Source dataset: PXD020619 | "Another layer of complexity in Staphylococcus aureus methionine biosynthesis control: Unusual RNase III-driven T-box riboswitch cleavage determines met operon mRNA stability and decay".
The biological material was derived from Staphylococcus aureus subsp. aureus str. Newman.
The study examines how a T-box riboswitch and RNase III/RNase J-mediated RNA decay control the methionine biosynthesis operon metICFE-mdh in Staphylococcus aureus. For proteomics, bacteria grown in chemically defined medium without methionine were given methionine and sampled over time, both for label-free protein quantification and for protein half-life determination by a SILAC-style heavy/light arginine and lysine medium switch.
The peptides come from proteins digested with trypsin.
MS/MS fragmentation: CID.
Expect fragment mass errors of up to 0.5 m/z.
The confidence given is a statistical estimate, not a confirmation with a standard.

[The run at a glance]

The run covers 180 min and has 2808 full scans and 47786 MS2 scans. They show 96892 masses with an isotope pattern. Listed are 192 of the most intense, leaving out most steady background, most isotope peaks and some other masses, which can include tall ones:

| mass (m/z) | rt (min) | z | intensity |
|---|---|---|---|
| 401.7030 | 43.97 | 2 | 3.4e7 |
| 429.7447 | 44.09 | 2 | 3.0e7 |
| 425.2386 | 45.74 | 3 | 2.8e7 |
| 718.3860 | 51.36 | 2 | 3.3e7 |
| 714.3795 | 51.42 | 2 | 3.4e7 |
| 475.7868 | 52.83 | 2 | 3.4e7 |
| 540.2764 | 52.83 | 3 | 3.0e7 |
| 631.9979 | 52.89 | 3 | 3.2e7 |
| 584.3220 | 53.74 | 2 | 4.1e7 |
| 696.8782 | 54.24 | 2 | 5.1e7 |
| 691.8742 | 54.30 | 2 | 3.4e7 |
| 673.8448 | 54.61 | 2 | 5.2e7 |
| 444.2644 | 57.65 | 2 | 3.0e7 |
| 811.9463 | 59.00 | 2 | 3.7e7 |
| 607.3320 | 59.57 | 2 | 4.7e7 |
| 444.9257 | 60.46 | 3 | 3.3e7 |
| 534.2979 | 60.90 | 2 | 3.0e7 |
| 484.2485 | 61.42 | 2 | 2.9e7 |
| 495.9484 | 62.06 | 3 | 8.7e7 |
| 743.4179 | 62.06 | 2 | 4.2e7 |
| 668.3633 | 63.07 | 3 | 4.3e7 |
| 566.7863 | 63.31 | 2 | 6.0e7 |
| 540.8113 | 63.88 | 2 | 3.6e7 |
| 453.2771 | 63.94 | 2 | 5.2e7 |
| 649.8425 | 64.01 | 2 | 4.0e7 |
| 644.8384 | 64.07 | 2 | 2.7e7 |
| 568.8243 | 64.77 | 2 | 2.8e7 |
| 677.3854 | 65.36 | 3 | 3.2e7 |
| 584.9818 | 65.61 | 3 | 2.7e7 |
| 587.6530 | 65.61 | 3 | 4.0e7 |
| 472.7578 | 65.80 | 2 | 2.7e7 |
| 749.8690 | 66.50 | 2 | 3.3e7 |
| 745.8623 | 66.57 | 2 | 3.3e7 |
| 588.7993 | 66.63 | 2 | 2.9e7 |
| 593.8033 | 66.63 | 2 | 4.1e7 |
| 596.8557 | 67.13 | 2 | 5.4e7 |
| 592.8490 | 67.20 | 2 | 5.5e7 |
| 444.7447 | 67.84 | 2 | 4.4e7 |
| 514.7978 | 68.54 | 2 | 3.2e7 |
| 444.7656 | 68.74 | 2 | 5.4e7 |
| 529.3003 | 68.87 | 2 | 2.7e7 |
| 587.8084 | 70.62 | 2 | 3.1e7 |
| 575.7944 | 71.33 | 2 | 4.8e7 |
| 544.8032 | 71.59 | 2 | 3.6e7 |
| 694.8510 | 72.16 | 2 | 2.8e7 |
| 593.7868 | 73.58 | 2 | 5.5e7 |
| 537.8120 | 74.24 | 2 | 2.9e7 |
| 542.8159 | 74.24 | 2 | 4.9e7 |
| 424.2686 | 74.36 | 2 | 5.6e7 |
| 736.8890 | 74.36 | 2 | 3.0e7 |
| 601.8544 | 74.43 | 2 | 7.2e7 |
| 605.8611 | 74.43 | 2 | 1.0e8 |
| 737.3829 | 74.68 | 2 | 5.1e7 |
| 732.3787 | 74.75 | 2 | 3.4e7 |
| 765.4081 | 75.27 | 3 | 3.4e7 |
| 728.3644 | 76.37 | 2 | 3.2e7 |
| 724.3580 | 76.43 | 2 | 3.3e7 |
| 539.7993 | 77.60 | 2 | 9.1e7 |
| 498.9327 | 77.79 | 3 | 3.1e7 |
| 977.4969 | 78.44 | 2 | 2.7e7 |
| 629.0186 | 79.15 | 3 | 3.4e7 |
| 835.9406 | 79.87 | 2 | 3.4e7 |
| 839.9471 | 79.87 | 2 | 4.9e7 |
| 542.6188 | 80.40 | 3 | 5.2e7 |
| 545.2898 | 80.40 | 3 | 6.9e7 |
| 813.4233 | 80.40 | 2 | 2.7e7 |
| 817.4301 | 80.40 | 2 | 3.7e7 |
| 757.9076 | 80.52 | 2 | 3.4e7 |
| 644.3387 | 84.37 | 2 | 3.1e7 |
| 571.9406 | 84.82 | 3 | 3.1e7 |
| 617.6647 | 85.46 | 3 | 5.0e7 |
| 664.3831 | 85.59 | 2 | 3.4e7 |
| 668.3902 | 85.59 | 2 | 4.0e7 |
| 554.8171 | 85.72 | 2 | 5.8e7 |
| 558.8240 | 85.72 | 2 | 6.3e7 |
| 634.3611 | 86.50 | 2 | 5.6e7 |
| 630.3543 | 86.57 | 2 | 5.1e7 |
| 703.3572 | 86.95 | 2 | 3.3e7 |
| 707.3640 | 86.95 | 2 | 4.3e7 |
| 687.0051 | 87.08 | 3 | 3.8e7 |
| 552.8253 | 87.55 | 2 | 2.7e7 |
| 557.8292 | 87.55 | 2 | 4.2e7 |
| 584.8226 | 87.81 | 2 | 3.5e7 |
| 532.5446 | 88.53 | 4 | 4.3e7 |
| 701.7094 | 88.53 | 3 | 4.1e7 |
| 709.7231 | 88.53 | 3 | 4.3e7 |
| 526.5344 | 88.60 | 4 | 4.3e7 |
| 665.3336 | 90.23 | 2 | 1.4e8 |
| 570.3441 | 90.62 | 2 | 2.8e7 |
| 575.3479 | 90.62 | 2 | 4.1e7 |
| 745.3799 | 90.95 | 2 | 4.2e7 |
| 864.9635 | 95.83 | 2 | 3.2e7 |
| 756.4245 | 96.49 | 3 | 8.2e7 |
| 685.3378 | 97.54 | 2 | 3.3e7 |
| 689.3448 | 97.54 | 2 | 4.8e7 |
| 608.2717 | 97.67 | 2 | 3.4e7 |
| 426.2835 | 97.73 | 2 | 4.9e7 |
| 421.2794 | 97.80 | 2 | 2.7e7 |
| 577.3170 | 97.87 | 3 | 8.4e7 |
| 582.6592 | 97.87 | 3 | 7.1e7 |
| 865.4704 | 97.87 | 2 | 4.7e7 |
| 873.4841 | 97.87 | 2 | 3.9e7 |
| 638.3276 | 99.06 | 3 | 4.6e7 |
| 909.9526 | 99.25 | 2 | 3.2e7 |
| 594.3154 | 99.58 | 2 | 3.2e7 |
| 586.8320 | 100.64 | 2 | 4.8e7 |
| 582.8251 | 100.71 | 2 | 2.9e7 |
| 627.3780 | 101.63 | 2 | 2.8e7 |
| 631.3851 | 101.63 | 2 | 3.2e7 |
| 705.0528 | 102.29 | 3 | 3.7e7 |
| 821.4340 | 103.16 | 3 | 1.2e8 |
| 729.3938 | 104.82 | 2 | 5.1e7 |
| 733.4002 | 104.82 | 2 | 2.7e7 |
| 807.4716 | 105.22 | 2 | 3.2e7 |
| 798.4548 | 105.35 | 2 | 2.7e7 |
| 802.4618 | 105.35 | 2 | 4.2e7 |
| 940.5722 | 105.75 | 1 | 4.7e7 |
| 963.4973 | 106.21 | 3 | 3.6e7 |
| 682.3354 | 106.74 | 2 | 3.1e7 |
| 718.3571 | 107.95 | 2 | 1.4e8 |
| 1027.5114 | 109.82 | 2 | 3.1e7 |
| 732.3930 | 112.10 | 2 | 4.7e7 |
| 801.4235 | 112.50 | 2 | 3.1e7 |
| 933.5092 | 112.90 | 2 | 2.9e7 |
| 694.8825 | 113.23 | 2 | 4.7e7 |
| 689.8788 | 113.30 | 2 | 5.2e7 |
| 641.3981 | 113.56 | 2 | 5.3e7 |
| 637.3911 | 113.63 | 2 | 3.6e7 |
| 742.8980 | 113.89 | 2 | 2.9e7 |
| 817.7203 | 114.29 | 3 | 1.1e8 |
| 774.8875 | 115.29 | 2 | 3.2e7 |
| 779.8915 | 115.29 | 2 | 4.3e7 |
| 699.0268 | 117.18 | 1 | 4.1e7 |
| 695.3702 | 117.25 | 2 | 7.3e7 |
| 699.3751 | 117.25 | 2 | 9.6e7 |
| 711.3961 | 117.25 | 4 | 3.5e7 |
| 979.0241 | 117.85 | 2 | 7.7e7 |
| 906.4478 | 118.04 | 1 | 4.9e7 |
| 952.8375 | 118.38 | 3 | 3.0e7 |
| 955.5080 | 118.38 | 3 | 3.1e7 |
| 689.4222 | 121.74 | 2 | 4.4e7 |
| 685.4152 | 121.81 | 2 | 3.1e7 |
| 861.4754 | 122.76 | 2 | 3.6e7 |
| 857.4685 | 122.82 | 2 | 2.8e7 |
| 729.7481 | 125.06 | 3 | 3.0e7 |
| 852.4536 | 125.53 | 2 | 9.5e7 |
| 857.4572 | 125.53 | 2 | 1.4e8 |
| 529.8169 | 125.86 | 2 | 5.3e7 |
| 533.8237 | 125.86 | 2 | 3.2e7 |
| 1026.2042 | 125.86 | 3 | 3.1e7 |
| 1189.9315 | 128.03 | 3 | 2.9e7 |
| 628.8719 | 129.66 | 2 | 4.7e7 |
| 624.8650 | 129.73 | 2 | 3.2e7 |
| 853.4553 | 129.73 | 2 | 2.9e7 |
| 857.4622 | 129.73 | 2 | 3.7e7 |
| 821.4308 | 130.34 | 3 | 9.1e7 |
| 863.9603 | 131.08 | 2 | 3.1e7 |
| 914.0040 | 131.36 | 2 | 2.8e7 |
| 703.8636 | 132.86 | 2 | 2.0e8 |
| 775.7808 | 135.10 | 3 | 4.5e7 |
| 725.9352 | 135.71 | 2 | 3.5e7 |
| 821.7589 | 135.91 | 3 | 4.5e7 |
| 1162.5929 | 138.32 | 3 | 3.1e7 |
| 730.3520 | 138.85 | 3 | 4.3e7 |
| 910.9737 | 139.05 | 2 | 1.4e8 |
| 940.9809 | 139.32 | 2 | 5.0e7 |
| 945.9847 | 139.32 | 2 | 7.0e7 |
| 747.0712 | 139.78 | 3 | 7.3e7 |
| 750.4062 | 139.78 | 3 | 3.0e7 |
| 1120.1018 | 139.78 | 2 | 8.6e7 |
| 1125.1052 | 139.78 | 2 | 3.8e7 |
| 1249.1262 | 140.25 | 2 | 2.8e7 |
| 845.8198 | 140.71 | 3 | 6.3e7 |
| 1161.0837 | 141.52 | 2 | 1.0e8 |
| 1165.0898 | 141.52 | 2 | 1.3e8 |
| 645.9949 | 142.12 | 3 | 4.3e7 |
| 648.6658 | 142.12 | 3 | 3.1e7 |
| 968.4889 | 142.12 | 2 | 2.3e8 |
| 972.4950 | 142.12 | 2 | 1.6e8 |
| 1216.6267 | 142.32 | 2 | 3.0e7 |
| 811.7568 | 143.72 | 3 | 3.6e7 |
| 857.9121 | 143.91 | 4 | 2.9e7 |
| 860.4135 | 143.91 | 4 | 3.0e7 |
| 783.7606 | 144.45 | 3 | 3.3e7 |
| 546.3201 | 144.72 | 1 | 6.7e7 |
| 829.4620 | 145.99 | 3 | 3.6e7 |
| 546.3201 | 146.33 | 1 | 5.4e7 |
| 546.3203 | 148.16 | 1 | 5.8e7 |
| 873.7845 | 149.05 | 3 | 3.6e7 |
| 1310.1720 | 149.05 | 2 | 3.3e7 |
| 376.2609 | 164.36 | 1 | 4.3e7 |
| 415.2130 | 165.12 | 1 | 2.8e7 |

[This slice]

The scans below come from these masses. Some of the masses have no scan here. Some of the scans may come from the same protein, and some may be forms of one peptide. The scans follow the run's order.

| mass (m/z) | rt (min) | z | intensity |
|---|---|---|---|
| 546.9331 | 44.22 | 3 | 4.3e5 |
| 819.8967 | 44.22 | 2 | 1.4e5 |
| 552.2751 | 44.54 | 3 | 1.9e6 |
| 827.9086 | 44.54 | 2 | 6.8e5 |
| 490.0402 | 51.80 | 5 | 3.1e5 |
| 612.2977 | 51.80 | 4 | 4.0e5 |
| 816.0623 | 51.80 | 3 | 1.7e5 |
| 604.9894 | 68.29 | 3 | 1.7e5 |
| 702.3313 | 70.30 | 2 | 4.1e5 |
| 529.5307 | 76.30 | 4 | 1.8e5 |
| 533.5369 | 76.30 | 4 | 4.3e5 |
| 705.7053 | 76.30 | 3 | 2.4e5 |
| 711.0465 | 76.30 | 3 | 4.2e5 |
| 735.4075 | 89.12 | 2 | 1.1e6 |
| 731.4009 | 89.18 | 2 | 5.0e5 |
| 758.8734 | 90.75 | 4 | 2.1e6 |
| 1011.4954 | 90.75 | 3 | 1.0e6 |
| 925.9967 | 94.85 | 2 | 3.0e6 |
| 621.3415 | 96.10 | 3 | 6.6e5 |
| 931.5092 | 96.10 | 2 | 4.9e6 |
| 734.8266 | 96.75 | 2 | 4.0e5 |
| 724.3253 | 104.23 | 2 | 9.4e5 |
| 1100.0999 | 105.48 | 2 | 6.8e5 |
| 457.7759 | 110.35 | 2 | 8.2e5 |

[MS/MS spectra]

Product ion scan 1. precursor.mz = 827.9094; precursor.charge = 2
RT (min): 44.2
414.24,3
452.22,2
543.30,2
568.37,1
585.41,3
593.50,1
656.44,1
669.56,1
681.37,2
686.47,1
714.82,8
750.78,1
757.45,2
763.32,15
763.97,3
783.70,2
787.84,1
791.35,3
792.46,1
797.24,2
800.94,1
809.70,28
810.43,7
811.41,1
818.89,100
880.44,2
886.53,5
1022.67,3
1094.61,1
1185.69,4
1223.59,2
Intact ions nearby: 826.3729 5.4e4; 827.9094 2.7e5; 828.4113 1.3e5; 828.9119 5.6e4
Leading candidate: EPGGEYK(+8)ETIETGTK(+8)
ID confidence: confident, 99%
Protein: Dihydroorotase (pyrC, P65905)
What each peak is: y4 at 414.24, b5-H2O at 452.22, y5 at 543.30, y6 at 656.44, y13(2+) at 714.82, y7 at 757.45, y14(2+) at 763.32, precursor-H2O(2+) at 818.89, b8-H2O at 880.44, y8 at 886.53, y9 at 1022.67, b10-H2O at 1094.61, y10 at 1185.69, b11-H2O at 1223.59

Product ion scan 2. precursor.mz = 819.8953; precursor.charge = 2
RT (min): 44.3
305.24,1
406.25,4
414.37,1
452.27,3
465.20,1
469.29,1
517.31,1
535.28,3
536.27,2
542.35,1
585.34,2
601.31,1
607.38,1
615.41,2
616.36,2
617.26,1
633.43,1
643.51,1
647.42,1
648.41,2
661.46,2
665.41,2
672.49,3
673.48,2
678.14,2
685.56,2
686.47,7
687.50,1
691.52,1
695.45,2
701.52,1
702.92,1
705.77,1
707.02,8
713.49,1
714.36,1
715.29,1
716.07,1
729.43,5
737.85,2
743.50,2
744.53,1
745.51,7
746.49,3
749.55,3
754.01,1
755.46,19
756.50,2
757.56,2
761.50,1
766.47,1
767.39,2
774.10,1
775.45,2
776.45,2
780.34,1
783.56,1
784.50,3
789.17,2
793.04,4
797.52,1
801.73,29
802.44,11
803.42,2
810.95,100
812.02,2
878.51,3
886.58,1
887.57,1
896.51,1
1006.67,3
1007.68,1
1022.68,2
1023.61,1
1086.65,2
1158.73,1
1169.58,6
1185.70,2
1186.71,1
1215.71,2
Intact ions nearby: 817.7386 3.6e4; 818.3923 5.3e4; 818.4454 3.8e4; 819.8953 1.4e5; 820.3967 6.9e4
Relative to scan 1, the neutral mass is about 16.03 Da lighter. Moved by the same mass, divided by the ion's charge: that scan's y9 to 1006.67, y10 to 1169.58, y13(2+) to 707.02, y14(2+) to 755.46.
Leading candidate: EPGGEYKETIETGTK
ID confidence: confident, 99%
Protein: Dihydroorotase (pyrC, P65905)
What each peak is: y4 at 406.25, b5-H2O at 452.27, y5 at 535.28, b6-H2O at 615.41, y6 at 648.41, y13(2+) at 707.02, b7-H2O at 743.50, b7-H2O+i at 744.53, y7 at 749.55, y14(2+) at 755.46, precursor-H2O(2+) at 810.95, y8 at 878.51, y9 at 1006.67, y9+i at 1007.68, y10 at 1169.58, b11-H2O at 1215.71

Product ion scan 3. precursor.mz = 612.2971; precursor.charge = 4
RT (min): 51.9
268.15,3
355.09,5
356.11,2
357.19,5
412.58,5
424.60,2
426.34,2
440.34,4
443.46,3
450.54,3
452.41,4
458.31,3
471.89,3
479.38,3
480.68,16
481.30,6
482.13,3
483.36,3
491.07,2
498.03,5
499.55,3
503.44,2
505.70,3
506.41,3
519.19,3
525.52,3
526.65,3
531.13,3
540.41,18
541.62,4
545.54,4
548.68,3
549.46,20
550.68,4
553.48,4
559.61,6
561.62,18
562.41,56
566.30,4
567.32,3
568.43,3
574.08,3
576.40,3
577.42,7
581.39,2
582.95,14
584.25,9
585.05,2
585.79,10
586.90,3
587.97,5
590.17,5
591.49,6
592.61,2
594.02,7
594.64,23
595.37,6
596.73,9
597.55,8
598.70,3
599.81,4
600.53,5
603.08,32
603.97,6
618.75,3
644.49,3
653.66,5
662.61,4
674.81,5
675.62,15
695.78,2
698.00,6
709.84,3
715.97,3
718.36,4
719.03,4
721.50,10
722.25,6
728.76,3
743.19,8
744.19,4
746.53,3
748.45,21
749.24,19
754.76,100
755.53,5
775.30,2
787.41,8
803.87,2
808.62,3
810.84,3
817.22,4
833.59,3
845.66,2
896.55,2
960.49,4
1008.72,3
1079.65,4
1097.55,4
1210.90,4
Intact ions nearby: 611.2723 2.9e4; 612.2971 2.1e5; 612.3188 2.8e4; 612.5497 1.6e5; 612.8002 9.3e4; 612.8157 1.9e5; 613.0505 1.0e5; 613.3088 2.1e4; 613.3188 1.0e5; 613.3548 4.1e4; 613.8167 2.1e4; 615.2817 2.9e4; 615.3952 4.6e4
Leading candidate: AIVAHC(cam)EDNSLIYGGAMHEGK(+8)R(+10)
ID confidence: confident, 99%
Protein: Dihydroorotase (pyrC, P65905)
What each peak is: y9(2+) at 480.68, b10-H2O(2+) at 540.41, b10(2+) at 549.46, y10(2+) at 562.41, b11-H2O(2+) at 596.73, y5 at 644.49, y12(2+) at 675.62, y20(3+) or b21(3+) at 754.76, y9 at 960.49, b10 at 1097.55

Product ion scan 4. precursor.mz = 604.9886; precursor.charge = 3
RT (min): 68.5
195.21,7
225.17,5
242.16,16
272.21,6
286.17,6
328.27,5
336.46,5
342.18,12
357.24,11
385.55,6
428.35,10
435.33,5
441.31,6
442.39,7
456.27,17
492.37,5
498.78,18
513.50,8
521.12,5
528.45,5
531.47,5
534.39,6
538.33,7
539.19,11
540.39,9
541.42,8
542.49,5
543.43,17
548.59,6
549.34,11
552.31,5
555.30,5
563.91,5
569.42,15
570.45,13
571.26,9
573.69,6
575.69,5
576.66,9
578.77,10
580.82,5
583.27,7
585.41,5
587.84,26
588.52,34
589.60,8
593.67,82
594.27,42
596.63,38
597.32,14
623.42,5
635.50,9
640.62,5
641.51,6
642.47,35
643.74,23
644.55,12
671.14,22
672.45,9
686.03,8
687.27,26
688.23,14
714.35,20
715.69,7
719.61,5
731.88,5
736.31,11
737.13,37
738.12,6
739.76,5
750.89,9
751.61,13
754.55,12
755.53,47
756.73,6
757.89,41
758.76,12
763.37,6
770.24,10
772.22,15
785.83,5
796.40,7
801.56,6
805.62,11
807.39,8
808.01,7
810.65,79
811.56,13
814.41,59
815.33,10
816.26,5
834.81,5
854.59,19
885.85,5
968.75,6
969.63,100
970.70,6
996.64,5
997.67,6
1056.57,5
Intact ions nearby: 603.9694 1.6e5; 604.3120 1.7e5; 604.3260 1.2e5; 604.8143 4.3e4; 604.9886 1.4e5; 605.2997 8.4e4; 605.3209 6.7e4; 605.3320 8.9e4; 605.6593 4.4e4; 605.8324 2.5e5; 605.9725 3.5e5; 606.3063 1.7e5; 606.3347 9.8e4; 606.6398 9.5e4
Leading candidate: GHFVSPGFVDVHVHLR(+10)
ID confidence: likely, 70%
Competing matches: something unlisted [unlikely, 30%]
Protein: Dihydroorotase (pyrC, P65905), if the peptide is right
What each peak is: b2 at 195.21, b3 at 342.18, y3 at 435.33, b4 at 441.31, b10-H2O(2+) at 513.50, y4 at 534.39, a6 at 597.32, y11(2+) at 643.74, y12(2+) at 687.27, y13(2+) at 736.31, y6 at 770.24

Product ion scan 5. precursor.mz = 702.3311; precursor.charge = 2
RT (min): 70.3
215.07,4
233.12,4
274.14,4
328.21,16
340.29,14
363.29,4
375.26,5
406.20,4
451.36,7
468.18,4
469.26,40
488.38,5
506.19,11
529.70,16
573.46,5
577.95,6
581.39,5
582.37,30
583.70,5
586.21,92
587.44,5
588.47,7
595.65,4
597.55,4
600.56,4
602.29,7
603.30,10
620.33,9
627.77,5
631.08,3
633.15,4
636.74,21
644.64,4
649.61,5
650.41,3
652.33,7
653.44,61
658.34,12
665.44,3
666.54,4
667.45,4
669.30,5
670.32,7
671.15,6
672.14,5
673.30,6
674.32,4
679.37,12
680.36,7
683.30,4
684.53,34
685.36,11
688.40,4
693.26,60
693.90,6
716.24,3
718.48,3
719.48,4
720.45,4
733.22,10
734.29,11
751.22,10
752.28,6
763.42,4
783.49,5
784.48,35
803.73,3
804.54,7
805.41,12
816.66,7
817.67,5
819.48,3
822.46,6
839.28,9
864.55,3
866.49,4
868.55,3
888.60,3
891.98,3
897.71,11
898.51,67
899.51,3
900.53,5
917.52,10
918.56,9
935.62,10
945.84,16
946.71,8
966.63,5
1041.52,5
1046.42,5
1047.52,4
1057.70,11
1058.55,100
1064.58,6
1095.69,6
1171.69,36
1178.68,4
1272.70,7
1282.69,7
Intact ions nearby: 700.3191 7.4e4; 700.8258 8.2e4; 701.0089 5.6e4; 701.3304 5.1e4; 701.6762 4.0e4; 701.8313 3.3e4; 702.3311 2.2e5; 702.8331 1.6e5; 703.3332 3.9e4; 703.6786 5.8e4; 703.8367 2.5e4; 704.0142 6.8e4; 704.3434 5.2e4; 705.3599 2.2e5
Leading candidate: MTIC(cam)NMAIEGGAK(+8)
ID confidence: confident, 99%
Protein: 3-isopropylmalate dehydratase large subunit (leuC, A6QIQ5)
What each peak is: b2-H2O at 215.07, b2 at 233.12, b3-H2O at 328.21, y4 at 340.29, y5-H2O at 451.36, y5 at 469.26, b4 at 506.19, y10(2+) at 529.70, y6 at 582.37, y11(2+) at 586.21, b5-H2O at 602.29, b5-NH3 at 603.30, b5 at 620.33, y12(2+) at 636.74, y7 at 653.44, precursor-H2O(2+) at 693.26, b6-NH3 at 734.29, b6 at 751.22, b6+i at 752.28, y8 at 784.48, b7-NH3 at 805.41, b7 at 822.46, y9 at 898.51, y9+i at 899.51, b8-H2O at 917.52, b8 at 935.62, y10-NH3 at 1041.52, b9-H2O at 1046.42, y10 at 1058.55, b9 at 1064.58, y11 at 1171.69, b11 at 1178.68, y12 at 1272.70

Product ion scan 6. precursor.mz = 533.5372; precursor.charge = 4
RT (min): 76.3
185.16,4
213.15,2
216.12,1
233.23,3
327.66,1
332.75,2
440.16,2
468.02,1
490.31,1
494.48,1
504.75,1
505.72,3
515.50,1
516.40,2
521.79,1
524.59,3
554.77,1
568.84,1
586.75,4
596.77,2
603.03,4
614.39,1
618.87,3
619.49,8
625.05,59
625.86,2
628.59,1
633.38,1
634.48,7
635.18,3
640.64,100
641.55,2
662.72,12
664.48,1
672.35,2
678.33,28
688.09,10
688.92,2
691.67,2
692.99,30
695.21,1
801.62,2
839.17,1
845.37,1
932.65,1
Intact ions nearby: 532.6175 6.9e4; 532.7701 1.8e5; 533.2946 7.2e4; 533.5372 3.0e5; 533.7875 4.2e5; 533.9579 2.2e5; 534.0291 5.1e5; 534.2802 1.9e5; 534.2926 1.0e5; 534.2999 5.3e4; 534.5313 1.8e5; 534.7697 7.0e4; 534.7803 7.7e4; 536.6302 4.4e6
Leading candidate: VLIENEK(+8)DHLSAEDVYLK(+8)
ID confidence: confident, 98%
Protein: Iron uptake regulatory protein (NWMN_1406, A0A0H3KGM3)
What each peak is: a2 at 185.16, b2 at 213.15, y16(3+) at 640.64, y17(3+) at 678.33

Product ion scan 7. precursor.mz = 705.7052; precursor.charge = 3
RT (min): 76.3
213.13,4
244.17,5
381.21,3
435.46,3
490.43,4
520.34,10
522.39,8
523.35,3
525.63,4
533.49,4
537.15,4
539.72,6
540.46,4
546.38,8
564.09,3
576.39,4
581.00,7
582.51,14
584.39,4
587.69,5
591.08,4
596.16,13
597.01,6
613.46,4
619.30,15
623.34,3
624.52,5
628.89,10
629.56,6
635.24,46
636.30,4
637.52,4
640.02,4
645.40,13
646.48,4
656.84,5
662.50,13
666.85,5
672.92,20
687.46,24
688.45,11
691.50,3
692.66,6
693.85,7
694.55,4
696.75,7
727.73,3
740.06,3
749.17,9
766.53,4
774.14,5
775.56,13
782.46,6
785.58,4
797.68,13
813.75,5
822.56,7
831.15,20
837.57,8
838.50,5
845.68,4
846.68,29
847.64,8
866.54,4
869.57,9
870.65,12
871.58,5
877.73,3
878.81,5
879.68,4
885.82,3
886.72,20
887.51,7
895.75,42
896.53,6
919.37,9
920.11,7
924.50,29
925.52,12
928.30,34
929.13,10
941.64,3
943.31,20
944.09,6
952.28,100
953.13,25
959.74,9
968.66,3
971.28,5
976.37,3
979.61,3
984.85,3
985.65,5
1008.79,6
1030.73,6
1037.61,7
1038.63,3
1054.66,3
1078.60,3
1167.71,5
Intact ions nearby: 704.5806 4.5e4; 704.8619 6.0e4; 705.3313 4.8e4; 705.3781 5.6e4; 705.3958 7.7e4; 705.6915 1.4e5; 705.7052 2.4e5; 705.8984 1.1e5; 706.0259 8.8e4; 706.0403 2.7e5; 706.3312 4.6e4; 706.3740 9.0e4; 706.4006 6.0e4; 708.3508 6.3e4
Against scan 6, the neutral mass is about 16.03 Da lighter. The peaks in common include scan 6's b2. Moved by the same mass, divided by the ion's charge: scan 6's y16(3+) to 635.24, y17(3+) to 672.92.
Leading candidate: VLIENEKDHLSAEDVYLK
ID confidence: confident, 99%
Protein: Iron uptake regulatory protein (NWMN_1406, A0A0H3KGM3)
What each peak is: b2 at 213.13, y4 at 522.39, y4+i at 523.35, b10(2+) at 596.16, y5-H2O or b16(3+) at 619.30, y16(3+) at 635.24, y11(2+) at 645.40, y17(3+) at 672.92, y6 at 766.53, b14(2+) at 797.68, y14(2+) at 831.15, y7 at 837.57, y7+i at 838.50, y15(2+) at 895.75, b16-H2O(2+) at 919.37, y8 at 924.50, y8+i at 925.52, b16(2+) at 928.30, b8 at 941.64, y16(2+) at 952.28, y9 at 1037.61, y9+i at 1038.63, b9 at 1078.60

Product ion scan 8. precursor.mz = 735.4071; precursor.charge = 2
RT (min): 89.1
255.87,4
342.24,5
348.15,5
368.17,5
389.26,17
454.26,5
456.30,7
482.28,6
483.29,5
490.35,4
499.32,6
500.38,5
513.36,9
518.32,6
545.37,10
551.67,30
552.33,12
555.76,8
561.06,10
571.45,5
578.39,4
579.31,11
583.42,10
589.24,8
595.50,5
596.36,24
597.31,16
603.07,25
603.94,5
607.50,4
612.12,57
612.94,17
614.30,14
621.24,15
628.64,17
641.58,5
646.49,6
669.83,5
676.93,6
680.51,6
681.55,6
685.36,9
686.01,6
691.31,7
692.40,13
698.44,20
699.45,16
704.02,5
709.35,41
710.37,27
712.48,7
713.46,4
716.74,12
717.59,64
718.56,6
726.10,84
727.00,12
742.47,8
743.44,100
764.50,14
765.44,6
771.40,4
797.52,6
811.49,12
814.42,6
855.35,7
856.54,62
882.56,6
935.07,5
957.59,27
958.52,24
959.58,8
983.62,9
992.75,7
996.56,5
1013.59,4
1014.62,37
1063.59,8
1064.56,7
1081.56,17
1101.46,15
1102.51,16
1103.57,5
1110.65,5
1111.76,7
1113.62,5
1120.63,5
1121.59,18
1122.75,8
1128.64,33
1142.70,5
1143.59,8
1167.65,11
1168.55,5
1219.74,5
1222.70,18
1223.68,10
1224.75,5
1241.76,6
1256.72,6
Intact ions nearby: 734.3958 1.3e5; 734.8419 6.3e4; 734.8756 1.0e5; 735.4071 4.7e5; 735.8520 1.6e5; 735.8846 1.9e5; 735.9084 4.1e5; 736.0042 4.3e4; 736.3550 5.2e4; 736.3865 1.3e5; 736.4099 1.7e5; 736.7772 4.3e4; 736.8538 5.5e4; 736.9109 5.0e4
Leading candidate: IDINGTLPTGVYAK(+8)
ID confidence: confident, 99%
Protein: 3-isopropylmalate dehydratase large subunit (leuC, A6QIQ5)
What each peak is: b3 at 342.24, y3 at 389.26, b4 at 456.30, b5 at 513.36, y5 at 545.37, b6-H2O at 596.36, b6 at 614.30, y6 at 646.49, b7-H2O at 709.35, precursor-H2O(2+) at 726.10, y7 at 743.44, y8 at 856.54, y9 at 957.59, y10-H2O at 996.56, y10 at 1014.62, b11-H2O at 1063.59, b11 at 1081.56, y11-H2O at 1110.65, y11 at 1128.64, y12 at 1241.76

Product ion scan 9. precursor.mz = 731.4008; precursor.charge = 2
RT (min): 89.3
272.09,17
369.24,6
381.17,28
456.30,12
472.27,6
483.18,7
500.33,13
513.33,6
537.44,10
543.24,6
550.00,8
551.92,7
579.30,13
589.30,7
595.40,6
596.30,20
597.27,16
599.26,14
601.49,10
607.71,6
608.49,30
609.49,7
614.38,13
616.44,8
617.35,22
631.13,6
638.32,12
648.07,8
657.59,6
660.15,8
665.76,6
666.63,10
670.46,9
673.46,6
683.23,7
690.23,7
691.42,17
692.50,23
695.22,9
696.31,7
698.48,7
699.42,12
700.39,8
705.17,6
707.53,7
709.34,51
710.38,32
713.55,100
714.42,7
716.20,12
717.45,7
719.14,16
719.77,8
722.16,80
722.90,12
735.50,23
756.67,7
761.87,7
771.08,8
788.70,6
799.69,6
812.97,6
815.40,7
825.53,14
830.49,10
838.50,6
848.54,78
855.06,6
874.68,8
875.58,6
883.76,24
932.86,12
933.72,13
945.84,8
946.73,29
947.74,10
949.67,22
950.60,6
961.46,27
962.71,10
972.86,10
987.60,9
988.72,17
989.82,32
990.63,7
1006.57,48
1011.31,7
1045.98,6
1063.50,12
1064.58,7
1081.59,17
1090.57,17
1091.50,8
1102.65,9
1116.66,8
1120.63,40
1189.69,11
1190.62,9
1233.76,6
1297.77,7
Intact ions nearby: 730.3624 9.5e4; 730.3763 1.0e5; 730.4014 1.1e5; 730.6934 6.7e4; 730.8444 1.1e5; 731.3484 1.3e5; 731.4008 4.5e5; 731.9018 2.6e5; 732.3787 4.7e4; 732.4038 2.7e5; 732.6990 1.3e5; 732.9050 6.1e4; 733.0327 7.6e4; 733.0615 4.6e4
Compared with scan 8, the neutral mass is about 8.01 Da lighter. Shared peaks include that scan's b4, b5, b6 and b11. Shifted by that mass: scan 8's y3 to 381.17, y5 to 537.44, y6 to 638.32, y7 to 735.50, y8 to 848.54.
Leading candidate: IDINGTLPTGVYAK
ID confidence: confident, 99%
Protein: 3-isopropylmalate dehydratase large subunit (leuC, A6QIQ5)
What each peak is: y3 at 381.17, b4 at 456.30, b5 at 513.33, y5 at 537.44, b6-H2O at 596.30, y12-H2O(2+) at 608.49, b6 at 614.38, y12(2+) at 617.35, y6 at 638.32, a7 at 699.42, b7-H2O at 709.34, precursor-H2O(2+) at 722.16, y7 at 735.50, y8-H2O at 830.49, y8 at 848.54, y9 at 949.67, y9+i at 950.60, y10 at 1006.57, b11 at 1081.59, y11-H2O at 1102.65, y11 at 1120.63, y12 at 1233.76, b13-H2O at 1297.77

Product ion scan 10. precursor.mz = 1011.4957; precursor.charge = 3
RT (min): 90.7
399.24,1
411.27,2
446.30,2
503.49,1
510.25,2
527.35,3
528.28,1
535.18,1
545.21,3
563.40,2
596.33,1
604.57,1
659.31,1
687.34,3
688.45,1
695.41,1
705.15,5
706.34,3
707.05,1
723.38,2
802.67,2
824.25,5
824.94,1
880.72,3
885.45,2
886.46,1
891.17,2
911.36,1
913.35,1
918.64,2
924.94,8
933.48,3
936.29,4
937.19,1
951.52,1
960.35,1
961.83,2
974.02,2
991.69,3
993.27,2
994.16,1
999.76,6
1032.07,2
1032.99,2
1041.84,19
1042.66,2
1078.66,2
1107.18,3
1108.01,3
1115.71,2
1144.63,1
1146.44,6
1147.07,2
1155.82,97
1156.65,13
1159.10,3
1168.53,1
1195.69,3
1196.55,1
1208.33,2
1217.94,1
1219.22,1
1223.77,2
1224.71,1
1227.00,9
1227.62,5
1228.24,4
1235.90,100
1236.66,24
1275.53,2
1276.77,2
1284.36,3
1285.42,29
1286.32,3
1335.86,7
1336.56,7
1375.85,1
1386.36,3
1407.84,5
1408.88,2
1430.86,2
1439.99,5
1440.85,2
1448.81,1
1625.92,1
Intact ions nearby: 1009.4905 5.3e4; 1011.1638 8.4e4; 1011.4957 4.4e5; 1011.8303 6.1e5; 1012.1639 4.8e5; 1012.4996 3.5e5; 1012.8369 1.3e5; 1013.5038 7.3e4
Leading candidate: GGFTTVC(cam)PMPNTR(+10)PVPDSVEHFEALQK(+8)
ID confidence: confident, 99%
Protein: Dihydroorotase (pyrC, P65905)
What each peak is: b6-H2O at 545.21, b6 at 563.40, b7 at 723.38, y21(3+) at 824.25, y15(2+) at 885.45, b9-H2O at 933.48, y16(2+) at 936.29, y18(2+) at 1041.84, y19(2+) at 1107.18, y20(2+) at 1155.82, y10 at 1195.69, y10+i at 1196.55, y21-H2O(2+) or y21-NH3(2+) at 1227.00, y21(2+) at 1235.90, y22(2+) at 1285.42, y23(2+) at 1335.86, y24(2+) at 1386.36, y12 at 1407.84, y12+i at 1408.88, b26(2+) at 1439.99

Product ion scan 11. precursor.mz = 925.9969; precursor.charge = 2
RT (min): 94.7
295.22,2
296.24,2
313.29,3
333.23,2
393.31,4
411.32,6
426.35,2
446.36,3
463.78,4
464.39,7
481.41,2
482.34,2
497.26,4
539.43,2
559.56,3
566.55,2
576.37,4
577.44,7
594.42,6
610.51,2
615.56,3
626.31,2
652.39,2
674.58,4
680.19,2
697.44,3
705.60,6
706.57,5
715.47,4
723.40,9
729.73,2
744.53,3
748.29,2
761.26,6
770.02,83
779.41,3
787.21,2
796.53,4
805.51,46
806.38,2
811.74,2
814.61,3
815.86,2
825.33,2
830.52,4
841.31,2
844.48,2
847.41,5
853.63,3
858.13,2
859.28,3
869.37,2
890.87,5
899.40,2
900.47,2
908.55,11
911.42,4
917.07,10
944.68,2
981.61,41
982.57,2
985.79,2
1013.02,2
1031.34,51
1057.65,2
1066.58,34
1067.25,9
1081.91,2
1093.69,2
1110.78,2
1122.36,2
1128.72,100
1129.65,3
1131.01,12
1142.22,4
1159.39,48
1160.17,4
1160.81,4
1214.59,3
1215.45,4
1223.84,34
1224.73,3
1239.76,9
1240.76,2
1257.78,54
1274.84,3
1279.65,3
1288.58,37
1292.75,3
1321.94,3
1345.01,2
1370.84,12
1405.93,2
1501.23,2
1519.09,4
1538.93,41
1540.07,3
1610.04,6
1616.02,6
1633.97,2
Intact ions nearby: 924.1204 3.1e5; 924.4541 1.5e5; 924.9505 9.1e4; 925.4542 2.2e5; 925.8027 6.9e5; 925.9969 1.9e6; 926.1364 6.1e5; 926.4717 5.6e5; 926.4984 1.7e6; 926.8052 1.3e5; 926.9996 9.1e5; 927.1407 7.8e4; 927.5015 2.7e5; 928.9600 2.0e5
Leading candidate: QIAPAIEPSNGVDIIDAK
ID confidence: confident, 99%
Protein: Dihydroorotase (pyrC, P65905)
What each peak is: b3-H2O at 295.22, b3-NH3 at 296.24, b3 at 313.29, y3 at 333.23, b4-NH3 at 393.31, y4 at 446.36, b5-NH3 at 464.39, b5 at 481.41, y5 at 559.56, a6 at 566.55, b6-H2O at 576.37, b6-NH3 at 577.44, b6 at 594.42, y6 at 674.58, b7-H2O at 705.60, b7 at 723.40, y15(2+) at 770.02, y16(2+) at 805.51, y8 at 830.52, precursor-H2O(2+) at 917.07, y9 at 944.68, y11-H2O at 1110.78, y11 at 1128.72, y11+i at 1129.65, y12-H2O at 1239.76, y12 at 1257.78, b13-H2O at 1274.84, b13 at 1292.75, y13 at 1370.84, b14 at 1405.93, y15 at 1538.93, y15+i at 1540.07, y16 at 1610.04, b16-H2O at 1616.02, b16 at 1633.97

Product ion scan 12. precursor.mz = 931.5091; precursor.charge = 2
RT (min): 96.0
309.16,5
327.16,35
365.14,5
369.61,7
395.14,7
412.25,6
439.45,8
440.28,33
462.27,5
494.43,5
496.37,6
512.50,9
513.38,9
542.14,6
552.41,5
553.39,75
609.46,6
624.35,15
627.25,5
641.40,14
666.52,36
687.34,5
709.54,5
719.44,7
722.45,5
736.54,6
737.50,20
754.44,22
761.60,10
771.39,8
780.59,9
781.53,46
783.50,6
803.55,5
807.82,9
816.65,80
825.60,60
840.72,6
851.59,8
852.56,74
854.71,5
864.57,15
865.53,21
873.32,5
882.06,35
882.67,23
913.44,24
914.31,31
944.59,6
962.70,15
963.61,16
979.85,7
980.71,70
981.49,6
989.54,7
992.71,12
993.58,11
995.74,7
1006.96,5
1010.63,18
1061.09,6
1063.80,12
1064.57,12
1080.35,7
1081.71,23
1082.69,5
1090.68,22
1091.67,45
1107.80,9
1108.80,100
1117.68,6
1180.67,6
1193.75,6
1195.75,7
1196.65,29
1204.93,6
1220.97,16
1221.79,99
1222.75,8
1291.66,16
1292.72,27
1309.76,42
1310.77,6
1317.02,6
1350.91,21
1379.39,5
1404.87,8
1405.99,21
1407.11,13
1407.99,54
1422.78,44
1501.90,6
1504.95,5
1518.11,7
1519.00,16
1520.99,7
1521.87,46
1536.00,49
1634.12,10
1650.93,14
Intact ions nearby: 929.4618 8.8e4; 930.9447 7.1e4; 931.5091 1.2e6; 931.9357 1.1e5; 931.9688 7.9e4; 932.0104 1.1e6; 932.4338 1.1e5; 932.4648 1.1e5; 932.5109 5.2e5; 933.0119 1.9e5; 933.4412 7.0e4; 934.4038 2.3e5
Leading candidate: VLQNGELQQADILIDGK(+8)
ID confidence: confident, 99%
Protein: Dihydroorotase (pyrC, P65905)
What each peak is: y3-H2O at 309.16, y3 at 327.16, y4 at 440.28, b5-H2O at 494.43, b5 at 512.50, y5 at 553.39, b6-NH3 at 624.35, b6 at 641.40, y6 at 666.52, b7-H2O at 736.54, b7-NH3 at 737.50, b7 at 754.44, y14(2+) at 761.60, y7 at 781.53, y15(2+) at 825.60, y8 at 852.56, b8-H2O at 864.57, b8-NH3 at 865.53, y16(2+) at 882.06, b8 at 882.67, y9-H2O at 962.70, y9-NH3 at 963.61, y9 at 980.71, b9-H2O at 992.71, b9 at 1010.63, b10-H2O at 1063.80, b10-NH3 at 1064.57, b10 at 1081.71, b10+i at 1082.69, y10-H2O at 1090.68, y10 at 1108.80, b11 at 1196.65, y11 at 1221.79, y11+i at 1222.75, b12-H2O at 1291.66, b12-NH3 at 1292.72, b12 at 1309.76, b12+i at 1310.77, y12 at 1350.91, b13-H2O at 1404.87, y13 at 1407.99, b13 at 1422.78, y14-NH3 at 1504.95, b14-NH3 at 1519.00, y14 at 1521.87, b14 at 1536.00, b15 at 1650.93

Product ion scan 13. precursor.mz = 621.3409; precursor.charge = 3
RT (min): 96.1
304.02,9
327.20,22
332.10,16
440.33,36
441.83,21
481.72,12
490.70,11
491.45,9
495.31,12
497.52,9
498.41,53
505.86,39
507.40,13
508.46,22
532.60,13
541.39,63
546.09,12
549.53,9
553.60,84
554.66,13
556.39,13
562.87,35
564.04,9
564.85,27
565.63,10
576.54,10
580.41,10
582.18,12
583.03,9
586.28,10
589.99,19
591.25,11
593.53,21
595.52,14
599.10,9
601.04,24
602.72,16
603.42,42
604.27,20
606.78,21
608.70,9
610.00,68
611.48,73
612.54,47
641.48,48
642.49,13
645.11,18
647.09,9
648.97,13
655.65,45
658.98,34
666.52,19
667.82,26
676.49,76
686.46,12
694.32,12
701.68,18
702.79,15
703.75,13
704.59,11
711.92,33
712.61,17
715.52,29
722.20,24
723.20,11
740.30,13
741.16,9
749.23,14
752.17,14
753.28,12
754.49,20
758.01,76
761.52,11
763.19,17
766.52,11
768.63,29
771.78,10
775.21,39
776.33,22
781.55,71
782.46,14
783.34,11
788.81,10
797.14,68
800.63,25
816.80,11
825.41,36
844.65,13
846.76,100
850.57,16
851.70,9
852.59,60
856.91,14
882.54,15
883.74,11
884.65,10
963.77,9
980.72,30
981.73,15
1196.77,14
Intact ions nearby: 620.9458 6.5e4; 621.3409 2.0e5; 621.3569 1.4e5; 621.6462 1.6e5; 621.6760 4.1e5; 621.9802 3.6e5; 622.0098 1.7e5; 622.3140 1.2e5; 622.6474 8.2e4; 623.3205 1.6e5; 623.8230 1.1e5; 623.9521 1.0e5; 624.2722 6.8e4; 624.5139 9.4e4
Same neutral mass as scan 12, in a different charge state and at about the same time. The peaks in common include scan 12's y4, y5, y6, y7, y8, y9, y14(2+) and y15(2+).
Leading candidate: VLQNGELQQADILIDGK(+8)
ID confidence: confident, 99%
Protein: Dihydroorotase (pyrC, P65905)
What each peak is: y3 at 327.20, y4 at 440.33, b8(2+) at 441.83, b9(2+) at 505.86, b10(2+) at 541.39, y5 at 553.60, y5+i at 554.66, b11(2+) at 599.10, y11(2+) at 611.48, b6 at 641.48, b6+i at 642.49, b12(2+) at 655.65, y6 at 666.52, b13(2+) at 711.92, b7 at 754.49, y14(2+) at 761.52, b14(2+) at 768.63, y7 at 781.55, y7+i at 782.46, y15(2+) at 825.41, y8 at 852.59, b8 at 882.54, y9 at 980.72, y9+i at 981.73, b11 at 1196.77

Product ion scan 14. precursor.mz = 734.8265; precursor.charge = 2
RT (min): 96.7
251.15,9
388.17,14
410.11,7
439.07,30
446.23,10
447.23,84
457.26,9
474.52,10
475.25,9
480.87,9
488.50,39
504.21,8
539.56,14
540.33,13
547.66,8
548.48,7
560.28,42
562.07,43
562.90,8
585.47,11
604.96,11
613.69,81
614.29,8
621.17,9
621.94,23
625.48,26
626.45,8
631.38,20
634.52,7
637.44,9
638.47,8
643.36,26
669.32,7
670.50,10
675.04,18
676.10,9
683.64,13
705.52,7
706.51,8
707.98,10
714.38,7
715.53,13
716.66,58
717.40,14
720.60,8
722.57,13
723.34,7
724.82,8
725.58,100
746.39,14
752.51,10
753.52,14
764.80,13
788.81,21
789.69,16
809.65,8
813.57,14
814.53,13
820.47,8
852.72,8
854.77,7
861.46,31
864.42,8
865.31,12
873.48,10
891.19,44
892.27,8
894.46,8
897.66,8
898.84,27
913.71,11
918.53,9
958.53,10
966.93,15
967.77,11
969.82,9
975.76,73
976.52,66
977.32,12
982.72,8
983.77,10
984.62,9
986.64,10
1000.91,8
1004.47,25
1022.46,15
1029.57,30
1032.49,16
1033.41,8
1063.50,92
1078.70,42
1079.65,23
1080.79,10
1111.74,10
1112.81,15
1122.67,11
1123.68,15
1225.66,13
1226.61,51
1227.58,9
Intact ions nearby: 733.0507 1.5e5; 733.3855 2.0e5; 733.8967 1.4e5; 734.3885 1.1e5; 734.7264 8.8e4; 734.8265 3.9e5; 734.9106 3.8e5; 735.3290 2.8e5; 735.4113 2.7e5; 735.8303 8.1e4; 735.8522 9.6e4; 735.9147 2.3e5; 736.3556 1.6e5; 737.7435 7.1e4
Leading candidate: ELYSDDDAIFDR(+10)
ID confidence: confident, 99%
Protein: 3-isopropylmalate dehydratase large subunit (leuC, A6QIQ5)
What each peak is: b3-H2O at 388.17, y3 at 447.23, b4-H2O at 475.25, y4 at 560.28, y10(2+) at 613.69, y5 at 631.38, y11(2+) at 670.50, b6 at 723.34, precursor-H2O(2+) at 725.58, y6 at 746.39, y7 at 861.46, b9-H2O at 1004.47, b9 at 1022.46, y9 at 1063.50, y10 at 1226.61, y10+i at 1227.58

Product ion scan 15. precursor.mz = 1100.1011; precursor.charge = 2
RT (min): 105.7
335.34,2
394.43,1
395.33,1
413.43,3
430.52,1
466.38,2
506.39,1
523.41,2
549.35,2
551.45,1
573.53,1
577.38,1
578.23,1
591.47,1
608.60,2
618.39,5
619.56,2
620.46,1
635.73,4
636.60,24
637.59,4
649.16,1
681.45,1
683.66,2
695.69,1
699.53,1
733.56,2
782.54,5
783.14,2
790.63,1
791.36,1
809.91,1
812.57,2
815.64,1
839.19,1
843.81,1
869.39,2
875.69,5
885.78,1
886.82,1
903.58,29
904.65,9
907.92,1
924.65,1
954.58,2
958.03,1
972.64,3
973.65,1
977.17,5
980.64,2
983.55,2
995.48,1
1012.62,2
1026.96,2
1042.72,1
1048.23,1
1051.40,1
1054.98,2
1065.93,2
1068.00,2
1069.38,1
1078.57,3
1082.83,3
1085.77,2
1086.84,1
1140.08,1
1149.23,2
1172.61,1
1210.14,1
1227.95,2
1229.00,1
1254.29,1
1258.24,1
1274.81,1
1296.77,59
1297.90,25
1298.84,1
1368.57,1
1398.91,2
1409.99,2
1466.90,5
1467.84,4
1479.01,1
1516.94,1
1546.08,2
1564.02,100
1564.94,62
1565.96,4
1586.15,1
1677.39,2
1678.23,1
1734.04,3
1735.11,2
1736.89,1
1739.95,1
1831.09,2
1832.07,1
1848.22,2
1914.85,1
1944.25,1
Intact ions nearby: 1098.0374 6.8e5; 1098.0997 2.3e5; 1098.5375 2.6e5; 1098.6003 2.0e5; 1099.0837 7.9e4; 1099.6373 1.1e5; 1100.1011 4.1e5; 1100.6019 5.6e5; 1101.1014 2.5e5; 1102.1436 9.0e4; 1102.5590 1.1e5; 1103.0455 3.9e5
Leading candidate: SK(+8)ELGIPGIPNIC(cam)ESVQIAR(+10)
ID confidence: confident, 99%
Protein: Dihydroorotase (pyrC, P65905)
What each peak is: b4 at 466.38, b5 at 523.41, b6-H2O at 618.39, b6 at 636.60, b6+i at 637.59, y14(2+) at 782.54, a9 at 875.69, b9 at 903.58, b9+i at 904.65, y8 at 972.64, y8+i at 973.65, b10-NH3 at 983.55, y11 at 1296.77, y11+i at 1297.90, y12 at 1409.99, y13 at 1466.90, y13+i at 1467.84, y14 at 1564.02, y14+i at 1564.94, y16 at 1734.04, y16+i at 1735.11

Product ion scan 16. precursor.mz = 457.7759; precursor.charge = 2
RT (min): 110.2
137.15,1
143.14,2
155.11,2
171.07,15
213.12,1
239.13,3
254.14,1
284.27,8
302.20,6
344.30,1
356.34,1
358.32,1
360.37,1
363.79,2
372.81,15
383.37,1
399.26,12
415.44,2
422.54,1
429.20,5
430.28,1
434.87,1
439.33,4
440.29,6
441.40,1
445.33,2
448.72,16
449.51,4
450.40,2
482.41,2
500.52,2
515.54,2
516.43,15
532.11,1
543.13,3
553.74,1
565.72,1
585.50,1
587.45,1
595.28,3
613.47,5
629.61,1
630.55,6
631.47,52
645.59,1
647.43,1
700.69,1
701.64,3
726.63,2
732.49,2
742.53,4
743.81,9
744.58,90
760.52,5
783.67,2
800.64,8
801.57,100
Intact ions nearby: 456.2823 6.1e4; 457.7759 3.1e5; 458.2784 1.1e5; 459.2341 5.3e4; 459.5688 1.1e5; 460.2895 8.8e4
Leading candidate: LGLDTIFK(+8)
ID confidence: confident, 99%
Protein: 3-isopropylmalate dehydratase large subunit (leuC, A6QIQ5)
What each peak is: b2 at 171.07, y2 at 302.20, y6(2+) at 372.81, b4 at 399.26, precursor-H2O(2+) at 448.72, b5 at 500.52, y4 at 516.43, y5 at 631.47, b7-H2O at 742.53, y6 at 744.58, b7 at 760.52, y7 at 801.57

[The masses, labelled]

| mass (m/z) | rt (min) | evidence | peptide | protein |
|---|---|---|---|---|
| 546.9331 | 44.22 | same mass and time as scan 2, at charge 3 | EPGGEYKETIETGTK | pyrC |
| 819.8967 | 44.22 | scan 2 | EPGGEYKETIETGTK | pyrC |
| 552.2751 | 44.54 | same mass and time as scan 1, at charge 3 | EPGGEYK(+8)ETIETGTK(+8) | pyrC |
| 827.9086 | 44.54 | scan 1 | EPGGEYK(+8)ETIETGTK(+8) | pyrC |
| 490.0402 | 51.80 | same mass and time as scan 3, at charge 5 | AIVAHC(cam)EDNSLIYGGAMHEGK(+8)R(+10) | pyrC |
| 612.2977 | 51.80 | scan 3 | AIVAHC(cam)EDNSLIYGGAMHEGK(+8)R(+10) | pyrC |
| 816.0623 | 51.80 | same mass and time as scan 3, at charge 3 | AIVAHC(cam)EDNSLIYGGAMHEGK(+8)R(+10) | pyrC |
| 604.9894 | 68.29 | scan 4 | GHFVSPGFVDVHVHLR(+10) (uncertain) | pyrC, if the peptide is right |
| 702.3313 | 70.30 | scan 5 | MTIC(cam)NMAIEGGAK(+8) | leuC |
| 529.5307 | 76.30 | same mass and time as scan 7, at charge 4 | VLIENEKDHLSAEDVYLK | Iron uptake regulatory protein (A0A0H3KGM3) |
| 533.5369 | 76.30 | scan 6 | VLIENEK(+8)DHLSAEDVYLK(+8) | Iron uptake regulatory protein (A0A0H3KGM3) |
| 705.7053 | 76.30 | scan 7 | VLIENEKDHLSAEDVYLK | Iron uptake regulatory protein (A0A0H3KGM3) |
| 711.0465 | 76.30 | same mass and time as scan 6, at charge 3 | VLIENEK(+8)DHLSAEDVYLK(+8) | Iron uptake regulatory protein (A0A0H3KGM3) |
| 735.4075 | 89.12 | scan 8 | IDINGTLPTGVYAK(+8) | leuC |
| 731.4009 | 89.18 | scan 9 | IDINGTLPTGVYAK | leuC |
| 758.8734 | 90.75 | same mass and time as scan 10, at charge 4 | GGFTTVC(cam)PMPNTR(+10)PVPDSVEHFEALQK(+8) | pyrC |
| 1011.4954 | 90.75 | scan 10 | GGFTTVC(cam)PMPNTR(+10)PVPDSVEHFEALQK(+8) | pyrC |
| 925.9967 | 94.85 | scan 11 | QIAPAIEPSNGVDIIDAK | pyrC |
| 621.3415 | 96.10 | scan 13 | VLQNGELQQADILIDGK(+8) | pyrC |
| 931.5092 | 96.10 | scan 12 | VLQNGELQQADILIDGK(+8) | pyrC |
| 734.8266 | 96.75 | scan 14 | ELYSDDDAIFDR(+10) | leuC |
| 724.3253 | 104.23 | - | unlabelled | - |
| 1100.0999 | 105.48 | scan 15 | SK(+8)ELGIPGIPNIC(cam)ESVQIAR(+10) | pyrC |
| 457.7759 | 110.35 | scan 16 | LGLDTIFK(+8) | leuC |

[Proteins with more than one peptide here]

- Scans 1, 2, 3, 10, 11, 12, 13 and 15: 6 peptides of Dihydroorotase (pyrC, P65905). These scans cover residues 9-25, 29-46, 63-77, 82-108 and 173-214 of its 424 residues. Scan 4 may belong here too.
- Scans 5, 8, 9, 14 and 16: 4 peptides of 3-isopropylmalate dehydratase large subunit (leuC, A6QIQ5). These scans cover residues 167-180, 216-228, 260-271 and 378-385 of its 456 residues.